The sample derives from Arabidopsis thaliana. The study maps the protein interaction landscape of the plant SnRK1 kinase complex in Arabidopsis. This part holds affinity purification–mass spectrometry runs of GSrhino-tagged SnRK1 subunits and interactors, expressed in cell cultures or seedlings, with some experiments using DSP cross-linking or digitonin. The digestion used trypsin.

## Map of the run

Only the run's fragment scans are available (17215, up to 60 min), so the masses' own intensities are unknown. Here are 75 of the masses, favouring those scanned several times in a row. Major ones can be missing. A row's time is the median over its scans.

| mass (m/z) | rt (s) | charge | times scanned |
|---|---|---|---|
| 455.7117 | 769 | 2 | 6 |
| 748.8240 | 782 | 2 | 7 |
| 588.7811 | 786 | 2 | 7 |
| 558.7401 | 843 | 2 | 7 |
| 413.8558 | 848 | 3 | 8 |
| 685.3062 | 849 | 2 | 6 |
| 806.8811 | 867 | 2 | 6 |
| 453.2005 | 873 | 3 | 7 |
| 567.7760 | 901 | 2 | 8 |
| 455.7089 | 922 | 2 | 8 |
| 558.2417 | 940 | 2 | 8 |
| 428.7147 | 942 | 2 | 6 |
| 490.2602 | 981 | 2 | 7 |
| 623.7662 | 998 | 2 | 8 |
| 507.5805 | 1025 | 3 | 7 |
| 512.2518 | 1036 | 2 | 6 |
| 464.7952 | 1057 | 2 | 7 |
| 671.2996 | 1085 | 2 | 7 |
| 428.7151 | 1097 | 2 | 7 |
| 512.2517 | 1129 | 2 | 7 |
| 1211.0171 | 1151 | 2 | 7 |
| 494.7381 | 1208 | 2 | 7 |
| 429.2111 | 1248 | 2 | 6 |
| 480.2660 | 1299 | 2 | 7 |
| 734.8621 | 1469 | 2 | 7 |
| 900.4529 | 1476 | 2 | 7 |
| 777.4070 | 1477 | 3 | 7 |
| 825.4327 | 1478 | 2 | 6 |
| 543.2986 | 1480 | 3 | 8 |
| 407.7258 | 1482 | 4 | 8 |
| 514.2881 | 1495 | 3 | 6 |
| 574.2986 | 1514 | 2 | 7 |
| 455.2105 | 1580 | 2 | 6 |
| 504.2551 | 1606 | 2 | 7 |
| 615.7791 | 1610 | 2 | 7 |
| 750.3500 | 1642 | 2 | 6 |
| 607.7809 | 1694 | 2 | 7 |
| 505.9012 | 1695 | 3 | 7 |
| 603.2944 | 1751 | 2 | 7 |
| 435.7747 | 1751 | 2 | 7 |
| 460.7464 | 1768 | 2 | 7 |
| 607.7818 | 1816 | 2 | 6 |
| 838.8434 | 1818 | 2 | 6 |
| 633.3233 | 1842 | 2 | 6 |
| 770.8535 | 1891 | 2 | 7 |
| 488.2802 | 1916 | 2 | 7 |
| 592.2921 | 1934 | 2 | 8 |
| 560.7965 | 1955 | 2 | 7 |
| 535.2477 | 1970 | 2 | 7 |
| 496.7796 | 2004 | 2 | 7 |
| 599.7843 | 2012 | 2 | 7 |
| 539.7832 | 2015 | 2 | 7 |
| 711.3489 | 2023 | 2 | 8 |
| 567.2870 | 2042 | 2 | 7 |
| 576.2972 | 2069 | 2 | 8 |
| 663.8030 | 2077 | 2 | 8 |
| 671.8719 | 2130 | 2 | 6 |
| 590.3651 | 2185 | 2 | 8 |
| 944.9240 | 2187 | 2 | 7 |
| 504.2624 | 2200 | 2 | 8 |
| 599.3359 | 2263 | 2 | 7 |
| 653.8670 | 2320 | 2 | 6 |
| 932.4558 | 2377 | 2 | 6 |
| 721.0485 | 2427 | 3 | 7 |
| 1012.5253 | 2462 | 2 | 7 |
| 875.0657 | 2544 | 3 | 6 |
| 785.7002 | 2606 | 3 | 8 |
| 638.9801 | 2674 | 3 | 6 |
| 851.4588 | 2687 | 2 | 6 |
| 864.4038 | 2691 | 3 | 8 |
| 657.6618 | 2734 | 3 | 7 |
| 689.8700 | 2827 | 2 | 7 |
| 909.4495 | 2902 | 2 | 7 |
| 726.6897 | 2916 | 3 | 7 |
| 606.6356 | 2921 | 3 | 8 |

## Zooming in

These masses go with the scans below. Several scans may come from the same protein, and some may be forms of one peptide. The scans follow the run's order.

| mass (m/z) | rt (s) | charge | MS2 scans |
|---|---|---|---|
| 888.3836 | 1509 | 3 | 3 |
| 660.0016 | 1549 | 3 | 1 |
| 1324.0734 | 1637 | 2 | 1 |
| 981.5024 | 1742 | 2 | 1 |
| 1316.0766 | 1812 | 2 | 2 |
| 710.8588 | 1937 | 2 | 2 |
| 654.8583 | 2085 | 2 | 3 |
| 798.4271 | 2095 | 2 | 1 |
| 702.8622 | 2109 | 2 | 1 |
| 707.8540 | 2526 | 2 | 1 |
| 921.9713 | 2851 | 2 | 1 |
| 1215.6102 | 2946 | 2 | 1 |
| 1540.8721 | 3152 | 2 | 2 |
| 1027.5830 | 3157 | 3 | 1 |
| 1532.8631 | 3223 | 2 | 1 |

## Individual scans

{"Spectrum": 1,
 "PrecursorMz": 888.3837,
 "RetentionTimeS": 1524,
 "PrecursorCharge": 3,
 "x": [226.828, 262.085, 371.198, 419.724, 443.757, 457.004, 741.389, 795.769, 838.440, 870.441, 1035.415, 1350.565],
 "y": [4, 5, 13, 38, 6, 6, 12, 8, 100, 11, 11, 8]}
Likeliest peptide: M(+15.99)YQGGEAGGPAAGGM(+15.99)DEDVPPSAGGAGPK, 60%
Source protein: Heat shock 70 kDa protein 3 (HSP70-3, O65719), if the peptide is right
Annotated peaks: 838.440 = y10, 419.724 = y10²⁺, 371.198 = y9²⁺, 741.389 = y9, 1035.415 = b11, 262.085 = GGM(+15.99) internal

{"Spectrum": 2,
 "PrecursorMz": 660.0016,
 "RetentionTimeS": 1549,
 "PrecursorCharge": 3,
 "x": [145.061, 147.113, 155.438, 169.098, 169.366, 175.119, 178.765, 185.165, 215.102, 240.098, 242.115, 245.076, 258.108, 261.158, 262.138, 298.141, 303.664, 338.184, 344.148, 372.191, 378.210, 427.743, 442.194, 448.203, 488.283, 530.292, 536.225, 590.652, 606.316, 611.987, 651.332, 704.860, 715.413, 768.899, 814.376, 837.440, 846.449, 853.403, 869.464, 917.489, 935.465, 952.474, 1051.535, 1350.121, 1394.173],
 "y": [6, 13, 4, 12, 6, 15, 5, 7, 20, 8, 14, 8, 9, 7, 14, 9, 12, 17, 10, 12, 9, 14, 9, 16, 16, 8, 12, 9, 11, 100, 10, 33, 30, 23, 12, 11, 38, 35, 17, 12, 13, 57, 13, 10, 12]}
Likeliest peptide: SGPAEKPM(+15.99)IVVNYKGEDK, 99%
Source protein: Heat shock 70 kDa protein 3 (HSP70-3, O65719)
Annotated peaks: 611.987 = y16³⁺, 952.474 = y8, 853.403 = y7, 704.860 = y12²⁺, 768.899 = y13²⁺, 448.203 = y4, 242.115 = b3, 262.138 = y2, 1051.535 = y9, 147.113 = y1, 814.376 = b8, 298.141 = PAE internal, 442.194 = b5, 145.061 = b2

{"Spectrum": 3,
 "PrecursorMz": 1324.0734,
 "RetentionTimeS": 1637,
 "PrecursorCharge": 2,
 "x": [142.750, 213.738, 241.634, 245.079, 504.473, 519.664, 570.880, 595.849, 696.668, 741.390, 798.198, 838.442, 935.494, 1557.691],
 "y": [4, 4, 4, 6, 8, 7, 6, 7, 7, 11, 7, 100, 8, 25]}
Likeliest peptide: MYQGGEAGGPAAGGM(+15.99)DEDVPPSAGGAGPK, 55%
Source protein: Heat shock 70 kDa protein 3 (HSP70-3, O65719), if the peptide is right
Annotated peaks: 838.442 = y10, 1557.691 = y17, 741.390 = y9

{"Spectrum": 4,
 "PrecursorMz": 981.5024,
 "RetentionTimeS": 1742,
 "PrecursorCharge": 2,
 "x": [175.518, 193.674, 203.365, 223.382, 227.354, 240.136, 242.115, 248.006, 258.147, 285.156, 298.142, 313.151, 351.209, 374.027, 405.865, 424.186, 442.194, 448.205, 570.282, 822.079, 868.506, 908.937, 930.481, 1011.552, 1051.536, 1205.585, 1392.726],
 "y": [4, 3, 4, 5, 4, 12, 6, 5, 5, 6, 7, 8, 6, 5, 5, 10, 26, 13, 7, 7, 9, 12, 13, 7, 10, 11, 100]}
Compared with scan 2, the neutral mass is about 15.99 Da lighter. The peaks in common include scan 2's b3, b5, y4 and y9.
Likeliest peptide: SGPAEKPMIVVNYKGEDK, 90%
Source protein: Heat shock 70 kDa protein 3 (HSP70-3, O65719)
Annotated peaks: 1392.726 = y12, 442.194 = b5, 448.205 = y4, 240.136 = EK-H2O internal, 424.186 = b5-H2O, 1051.536 = y9, 313.151 = b4, 298.142 = PAE internal, 570.282 = b6, 285.156 = a4, 242.115 = b3, 258.147 = EK internal

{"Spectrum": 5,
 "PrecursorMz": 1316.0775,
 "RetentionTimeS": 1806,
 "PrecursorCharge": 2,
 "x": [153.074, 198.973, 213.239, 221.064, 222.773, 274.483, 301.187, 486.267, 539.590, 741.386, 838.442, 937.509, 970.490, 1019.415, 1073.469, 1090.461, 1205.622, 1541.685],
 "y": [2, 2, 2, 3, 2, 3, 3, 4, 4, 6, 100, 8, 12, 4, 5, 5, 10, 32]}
Likeliest peptide: MYQGGEAGGPAAGGMDEDVPPSAGGAGPK, 90%
Source protein: Heat shock 70 kDa protein 3 (HSP70-3, O65719)
Annotated peaks: 838.442 = y10, 1541.685 = y17, 937.509 = y11, 741.386 = y9, 1090.461 = b12, 486.267 = y6, 1019.415 = b11, 301.187 = y3

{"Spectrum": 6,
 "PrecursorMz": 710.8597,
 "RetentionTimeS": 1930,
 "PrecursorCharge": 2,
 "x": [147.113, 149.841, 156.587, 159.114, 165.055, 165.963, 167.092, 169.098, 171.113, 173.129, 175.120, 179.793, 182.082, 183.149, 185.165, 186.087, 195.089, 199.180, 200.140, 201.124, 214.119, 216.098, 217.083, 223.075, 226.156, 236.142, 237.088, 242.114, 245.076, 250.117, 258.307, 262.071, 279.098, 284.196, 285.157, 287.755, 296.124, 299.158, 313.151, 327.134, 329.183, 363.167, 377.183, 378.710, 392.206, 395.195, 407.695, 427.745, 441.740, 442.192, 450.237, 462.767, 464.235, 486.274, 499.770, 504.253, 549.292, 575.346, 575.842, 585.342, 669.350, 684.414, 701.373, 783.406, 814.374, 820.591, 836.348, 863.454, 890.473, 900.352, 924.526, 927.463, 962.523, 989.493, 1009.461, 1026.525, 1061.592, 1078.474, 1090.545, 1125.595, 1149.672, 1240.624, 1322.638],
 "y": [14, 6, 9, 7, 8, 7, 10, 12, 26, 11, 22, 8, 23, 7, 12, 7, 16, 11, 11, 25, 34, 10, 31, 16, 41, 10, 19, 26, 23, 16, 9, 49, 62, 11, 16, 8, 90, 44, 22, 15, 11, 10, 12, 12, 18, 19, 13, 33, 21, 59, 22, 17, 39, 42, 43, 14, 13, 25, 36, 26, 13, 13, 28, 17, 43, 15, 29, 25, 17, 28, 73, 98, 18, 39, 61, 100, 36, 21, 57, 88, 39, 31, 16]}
Against scan 2, this peptide measures about 557.28 Da lighter. Shared peaks include scan 2's b3, b5 and b8. Moved by the same mass: that scan's y7 to 296.124 (y2 here), y8 to 395.195 (y3 here).
Likeliest peptide: SGPAEKPM(+15.99)IVVNY, 95%
Source protein: Heat shock 70 kDa protein 3 (HSP70-3, O65719)
Annotated peaks: 1026.525 = b10, 927.463 = b9, 296.124 = y2, 1125.595 = b11, 279.098 = y2-NH3, 442.192 = b5, 814.374 = b8, 486.274 = KPM(+15.99)I internal, 464.235 = b9²⁺, 214.119 = a3, 242.114 = b3, 182.082 = y1, 313.151 = b4, 395.195 = y3, 285.157 = a4, 407.695 = b8²⁺, 377.183 = y3-H2O, 329.183 = AEK internal

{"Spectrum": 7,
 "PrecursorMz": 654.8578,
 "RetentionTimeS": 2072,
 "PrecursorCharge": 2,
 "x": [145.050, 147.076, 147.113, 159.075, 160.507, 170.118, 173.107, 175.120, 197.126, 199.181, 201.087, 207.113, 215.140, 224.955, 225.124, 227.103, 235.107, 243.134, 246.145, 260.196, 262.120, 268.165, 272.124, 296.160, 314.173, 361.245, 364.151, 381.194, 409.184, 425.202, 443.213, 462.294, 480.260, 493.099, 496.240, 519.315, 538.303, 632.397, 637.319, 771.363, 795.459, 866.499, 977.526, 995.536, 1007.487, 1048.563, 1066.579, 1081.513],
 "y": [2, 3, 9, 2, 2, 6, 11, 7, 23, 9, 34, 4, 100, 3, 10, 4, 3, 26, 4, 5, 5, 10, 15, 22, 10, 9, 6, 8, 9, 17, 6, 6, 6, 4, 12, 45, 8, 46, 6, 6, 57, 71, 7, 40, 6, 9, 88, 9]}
Likeliest peptide: EIAEAYLGTTIK, 99%
Source protein: Heat shock 70 kDa protein 3 (HSP70-3, O65719)
Annotated peaks: 215.140 = a2, 1066.579 = y10, 866.499 = y8, 795.459 = y7, 632.397 = y6, 519.315 = y5, 995.536 = y9, 201.087 = AE internal, 243.134 = b2, 296.160 = b3-H2O, 425.202 = b4-H2O, 272.124 = AEA internal, 496.240 = b5-H2O, 314.173 = b3, 225.124 = b2-H2O, 361.245 = y3, 1048.563 = y10-H2O, 147.113 = y1, 977.526 = y9-H2O, 443.213 = b4, 364.151 = EAY internal, 462.294 = y4, 260.196 = y2, 207.113 = AY-CO internal, 235.107 = AY internal, 159.075 = GT internal

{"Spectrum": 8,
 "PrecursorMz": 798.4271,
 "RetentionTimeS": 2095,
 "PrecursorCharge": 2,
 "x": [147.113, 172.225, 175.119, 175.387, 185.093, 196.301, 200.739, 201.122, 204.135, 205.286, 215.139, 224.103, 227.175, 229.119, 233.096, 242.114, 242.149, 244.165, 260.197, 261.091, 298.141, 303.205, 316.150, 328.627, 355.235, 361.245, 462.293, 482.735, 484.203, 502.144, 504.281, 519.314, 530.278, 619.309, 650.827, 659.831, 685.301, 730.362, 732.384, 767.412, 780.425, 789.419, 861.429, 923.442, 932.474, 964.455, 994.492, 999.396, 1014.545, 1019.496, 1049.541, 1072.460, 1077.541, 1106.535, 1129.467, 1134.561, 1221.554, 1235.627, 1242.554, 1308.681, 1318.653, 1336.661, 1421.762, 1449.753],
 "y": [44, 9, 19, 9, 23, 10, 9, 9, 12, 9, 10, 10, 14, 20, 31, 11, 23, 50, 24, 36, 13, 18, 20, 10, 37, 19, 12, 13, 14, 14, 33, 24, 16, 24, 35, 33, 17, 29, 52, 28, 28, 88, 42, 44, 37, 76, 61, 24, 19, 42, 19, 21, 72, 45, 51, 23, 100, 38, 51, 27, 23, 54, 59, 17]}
Against scan 7, the neutral mass is about 287.14 Da heavier. Shared peaks include scan 7's y1, y2, y3, y4 and y5. Shifted by that mass: that scan's b2 to 530.278 (b4 here), b4 to 730.362 (b6 here).
Likeliest peptide: MREIAEAYLGTTIK, 99%
Source protein: Heat shock 70 kDa protein 3 (HSP70-3, O65719)
Annotated peaks: 789.419 = prec-H2O²⁺, 964.455 = b8, 1077.541 = b9, 1336.661 = b12, 147.113 = y1, 1235.627 = b11, 659.831 = b12-H2O²⁺, 730.362 = b6, 260.197 = y2, 519.314 = y5, 1318.653 = b12-H2O, 1134.561 = b10, 361.245 = y3, 1049.541 = y10-NH3, 1449.753 = b13, 530.278 = b4, 482.735 = b8²⁺, 462.293 = y4

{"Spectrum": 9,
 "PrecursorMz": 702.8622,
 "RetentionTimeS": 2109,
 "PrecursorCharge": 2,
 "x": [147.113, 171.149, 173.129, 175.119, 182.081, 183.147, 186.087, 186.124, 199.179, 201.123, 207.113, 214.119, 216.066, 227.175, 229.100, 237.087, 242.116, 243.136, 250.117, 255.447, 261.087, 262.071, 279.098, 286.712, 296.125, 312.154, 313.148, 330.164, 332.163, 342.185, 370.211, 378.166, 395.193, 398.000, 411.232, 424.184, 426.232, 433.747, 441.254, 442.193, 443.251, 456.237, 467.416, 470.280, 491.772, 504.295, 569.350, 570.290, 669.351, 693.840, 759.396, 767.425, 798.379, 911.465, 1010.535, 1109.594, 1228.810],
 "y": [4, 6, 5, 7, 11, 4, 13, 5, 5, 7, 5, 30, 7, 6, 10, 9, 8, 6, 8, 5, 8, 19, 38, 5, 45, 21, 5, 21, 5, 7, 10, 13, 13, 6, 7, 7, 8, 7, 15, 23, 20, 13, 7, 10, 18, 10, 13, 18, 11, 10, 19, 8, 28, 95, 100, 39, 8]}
Compared with scan 6, the neutral mass is about 15.99 Da lighter. Shared peaks include scan 6's b3, b4, b5, y1, y2 and y3. Shifted by that mass, divided by the ion's charge: scan 6's b8 to 798.379, b9 to 911.465, b9²⁺ to 456.237, b10 to 1010.535, b11 to 1109.594.
Likeliest peptide: SGPAEKPMIVVNY, 99%
Source protein: Heat shock 70 kDa protein 3 (HSP70-3, O65719)
Annotated peaks: 1010.535 = b10, 911.465 = b9, 296.125 = y2, 1109.594 = b11, 279.098 = y2-NH3, 214.119 = a3, 798.379 = b8, 442.193 = b5, 570.290 = b6, 441.254 = PMIV internal, 395.193 = y3, 378.166 = y3-NH3, 456.237 = b9²⁺, 182.081 = y1, 229.100 = PM internal, 470.280 = KPMI internal, 242.116 = b3, 426.232 = PAEK internal, 424.184 = b5-H2O, 342.185 = PMI internal, 313.148 = b4

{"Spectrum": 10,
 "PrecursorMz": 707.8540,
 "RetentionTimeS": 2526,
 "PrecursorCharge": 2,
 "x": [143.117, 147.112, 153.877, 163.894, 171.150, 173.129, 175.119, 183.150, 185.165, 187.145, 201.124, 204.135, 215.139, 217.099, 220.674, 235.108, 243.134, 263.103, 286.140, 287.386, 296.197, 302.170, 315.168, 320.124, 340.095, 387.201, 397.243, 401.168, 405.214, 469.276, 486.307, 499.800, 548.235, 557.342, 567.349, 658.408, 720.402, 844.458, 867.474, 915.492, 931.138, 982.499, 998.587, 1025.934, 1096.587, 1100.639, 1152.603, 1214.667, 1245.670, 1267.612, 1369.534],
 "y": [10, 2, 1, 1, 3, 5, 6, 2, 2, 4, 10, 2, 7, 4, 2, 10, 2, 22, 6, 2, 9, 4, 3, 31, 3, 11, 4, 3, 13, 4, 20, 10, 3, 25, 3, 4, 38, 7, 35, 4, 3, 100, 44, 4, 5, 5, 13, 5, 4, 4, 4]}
Likeliest peptide: FDGIDFYAPITR, 99%
Source protein: Heat shock 70 kDa protein 3 (HSP70-3, O65719)
Annotated peaks: 982.499 = y8, 720.402 = y6, 867.474 = y7, 320.124 = b3, 557.342 = y5, 263.103 = b2, 486.307 = y4, 1152.603 = y10, 235.108 = a2, 215.139 = IT internal, 286.140 = DGI internal, 175.119 = y1, 187.145 = IT-CO internal, 469.276 = y4-NH3, 548.235 = b5, 401.168 = DGID internal

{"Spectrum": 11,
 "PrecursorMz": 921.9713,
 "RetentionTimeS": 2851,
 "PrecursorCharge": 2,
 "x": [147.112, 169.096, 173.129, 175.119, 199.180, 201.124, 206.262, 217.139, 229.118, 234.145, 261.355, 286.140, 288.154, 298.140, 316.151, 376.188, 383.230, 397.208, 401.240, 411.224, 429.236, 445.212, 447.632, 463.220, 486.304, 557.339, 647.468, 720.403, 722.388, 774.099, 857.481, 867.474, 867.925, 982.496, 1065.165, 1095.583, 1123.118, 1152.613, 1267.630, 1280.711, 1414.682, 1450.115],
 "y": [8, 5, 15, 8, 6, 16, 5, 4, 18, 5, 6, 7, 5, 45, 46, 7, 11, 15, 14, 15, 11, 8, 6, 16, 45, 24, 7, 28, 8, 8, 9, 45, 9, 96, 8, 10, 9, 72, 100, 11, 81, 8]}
Compared with scan 10, this peptide measures about 428.23 Da heavier. Recurring here: scan 10's y1, y4, y5, y6, y7, y8 and y10.
Likeliest peptide: IDSLFDGIDFYAPITR, 99%
Source protein: Heat shock 70 kDa protein 3 (HSP70-3, O65719)
Annotated peaks: 1267.630 = y11, 982.496 = y8, 1414.682 = y12, 1152.613 = y10, 316.151 = b3, 298.140 = b3-H2O, 867.474 = y7, 486.304 = y4, 720.403 = y6, 557.339 = y5, 229.118 = b2, 463.220 = DSLF internal, 201.124 = a2, 411.224 = b4-H2O, 401.240 = a4, 383.230 = APIT internal, 429.236 = b4, 1095.583 = y9, 175.119 = y1, 376.188 = LFD internal, 286.140 = DGI internal, 288.154 = a3, 169.096 = AP internal

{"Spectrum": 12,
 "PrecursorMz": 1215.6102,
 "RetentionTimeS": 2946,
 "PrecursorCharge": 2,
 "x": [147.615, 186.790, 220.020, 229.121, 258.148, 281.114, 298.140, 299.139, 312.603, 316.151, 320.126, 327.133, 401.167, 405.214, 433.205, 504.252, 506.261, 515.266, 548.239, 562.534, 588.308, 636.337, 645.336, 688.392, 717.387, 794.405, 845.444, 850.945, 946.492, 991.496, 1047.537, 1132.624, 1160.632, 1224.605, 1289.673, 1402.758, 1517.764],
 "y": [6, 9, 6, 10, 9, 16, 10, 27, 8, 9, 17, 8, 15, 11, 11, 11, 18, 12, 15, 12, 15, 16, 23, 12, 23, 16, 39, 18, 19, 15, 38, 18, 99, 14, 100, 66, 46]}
Likeliest peptide: RTLSSTAQTTIEIDSLFDGIDF, 90%
Source protein: Heat shock 70 kDa protein 3 (HSP70-3, O65719)
Annotated peaks: 1289.673 = b12, 1160.632 = b11, 1402.758 = b13, 1517.764 = b14, 845.444 = b8, 1047.537 = b10, 645.336 = b12²⁺, 717.387 = b7, 946.492 = b9, 850.945 = b16-NH3²⁺, 1132.624 = a11, 281.114 = y2, 794.405 = b15-NH3²⁺, 636.337 = b12-H2O²⁺, 401.167 = DGID internal, 548.239 = y5-H2O, 433.205 = y4-H2O, 298.140 = IDS-H2O internal, 316.151 = IDS internal

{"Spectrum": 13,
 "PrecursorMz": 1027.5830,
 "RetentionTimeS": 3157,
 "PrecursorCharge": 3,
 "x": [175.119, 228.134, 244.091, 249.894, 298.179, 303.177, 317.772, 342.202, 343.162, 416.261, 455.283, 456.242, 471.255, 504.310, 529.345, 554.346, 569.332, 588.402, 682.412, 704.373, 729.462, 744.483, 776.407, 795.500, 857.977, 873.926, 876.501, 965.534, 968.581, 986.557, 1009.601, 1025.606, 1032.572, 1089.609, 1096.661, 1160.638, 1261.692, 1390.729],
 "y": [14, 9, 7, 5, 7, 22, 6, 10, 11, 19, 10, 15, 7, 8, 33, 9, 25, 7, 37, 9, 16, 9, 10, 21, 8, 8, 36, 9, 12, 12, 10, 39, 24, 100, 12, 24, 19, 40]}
Likeliest peptide: VQDLLLLDVTPLSLGLETAGGVM(+15.99)TVLIQR, 99%
Source protein: Heat shock 70 kDa protein 3 (HSP70-3, O65719)
Annotated peaks: 1089.609 = y10, 1390.729 = y13, 1025.606 = y10-CH4SO, 682.412 = b6, 876.501 = y7, 529.345 = y4, 569.332 = b5, 1032.572 = y9, 1160.638 = y11, 303.177 = y2, 795.500 = b7, 1261.692 = y12, 416.261 = y3, 729.462 = y6, 456.242 = b4, 175.119 = y1, 968.581 = y9-CH4SO, 343.162 = b3, 342.202 = DLL internal, 1009.601 = b9, 455.283 = DLLL internal, 228.134 = b2, 244.091 = QD internal

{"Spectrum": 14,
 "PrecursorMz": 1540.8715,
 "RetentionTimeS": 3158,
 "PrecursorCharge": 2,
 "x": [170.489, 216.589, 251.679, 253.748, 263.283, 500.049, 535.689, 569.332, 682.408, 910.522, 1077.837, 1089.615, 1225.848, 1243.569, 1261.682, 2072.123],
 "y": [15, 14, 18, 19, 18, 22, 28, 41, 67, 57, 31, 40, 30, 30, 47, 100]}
Same neutral mass as scan 13, at another charge and at about the same time. The peaks in common include scan 13's b5, b6, y10 and y12.
Likeliest peptide: VQDLLLLDVTPLSLGLETAGGVM(+15.99)TVLIQR, 60%
Source protein: Heat shock 70 kDa protein 3 (HSP70-3, O65719), if the peptide is right
Annotated peaks: 2072.123 = y20, 682.408 = b6, 910.522 = b8, 1261.682 = y12, 569.332 = b5, 1089.615 = y10

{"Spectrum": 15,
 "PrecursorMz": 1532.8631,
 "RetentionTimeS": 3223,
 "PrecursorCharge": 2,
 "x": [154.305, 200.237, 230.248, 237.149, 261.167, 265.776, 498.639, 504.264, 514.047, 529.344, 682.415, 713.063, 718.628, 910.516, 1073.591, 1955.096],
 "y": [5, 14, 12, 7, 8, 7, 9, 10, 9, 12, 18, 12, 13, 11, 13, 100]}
Likeliest peptide: VQDLLLLDVTPLSLGLETAGGVMTVLIQR, 60%
Source protein: Heat shock 70 kDa protein 3 (HSP70-3, O65719), if the peptide is right
Annotated peaks: 1955.096 = y19, 682.415 = b6, 529.344 = y4, 910.516 = b8

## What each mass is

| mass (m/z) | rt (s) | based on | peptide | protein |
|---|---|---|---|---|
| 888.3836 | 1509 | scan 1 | M(+15.99)YQGGEAGGPAAGGM(+15.99)DEDVPPSAGGAGPK (uncertain) | HSP70-3, if the peptide is right |
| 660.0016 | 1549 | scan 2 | SGPAEKPM(+15.99)IVVNYKGEDK | HSP70-3 |
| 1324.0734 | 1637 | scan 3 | MYQGGEAGGPAAGGM(+15.99)DEDVPPSAGGAGPK (uncertain) | HSP70-3, if the peptide is right |
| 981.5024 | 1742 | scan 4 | SGPAEKPMIVVNYKGEDK | HSP70-3 |
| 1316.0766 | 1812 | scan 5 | MYQGGEAGGPAAGGMDEDVPPSAGGAGPK | HSP70-3 |
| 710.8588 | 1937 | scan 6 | SGPAEKPM(+15.99)IVVNY | HSP70-3 |
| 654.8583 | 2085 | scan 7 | EIAEAYLGTTIK | HSP70-3 |
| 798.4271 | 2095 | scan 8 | MREIAEAYLGTTIK | HSP70-3 |
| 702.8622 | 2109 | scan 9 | SGPAEKPMIVVNY | HSP70-3 |
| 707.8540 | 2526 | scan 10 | FDGIDFYAPITR | HSP70-3 |
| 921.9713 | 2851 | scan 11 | IDSLFDGIDFYAPITR | HSP70-3 |
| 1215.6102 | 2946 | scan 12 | RTLSSTAQTTIEIDSLFDGIDF | HSP70-3 |
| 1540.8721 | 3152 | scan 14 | VQDLLLLDVTPLSLGLETAGGVM(+15.99)TVLIQR (uncertain) | HSP70-3, if the peptide is right |
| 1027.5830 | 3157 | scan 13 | VQDLLLLDVTPLSLGLETAGGVM(+15.99)TVLIQR | HSP70-3 |
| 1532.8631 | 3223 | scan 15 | VQDLLLLDVTPLSLGLETAGGVMTVLIQR (uncertain) | HSP70-3, if the peptide is right |

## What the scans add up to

- Scans 2, 4, 5, 6, 7, 8, 9, 10, 11, 12 and 13: 9 peptides of Heat shock 70 kDa protein 3 (HSP70-3, O65719). These scans cover residues 99-116, 131-144, 278-305, 394-422 and 616-644 of its 649 residues. Scans 1, 3, 14 and 15 may belong here too.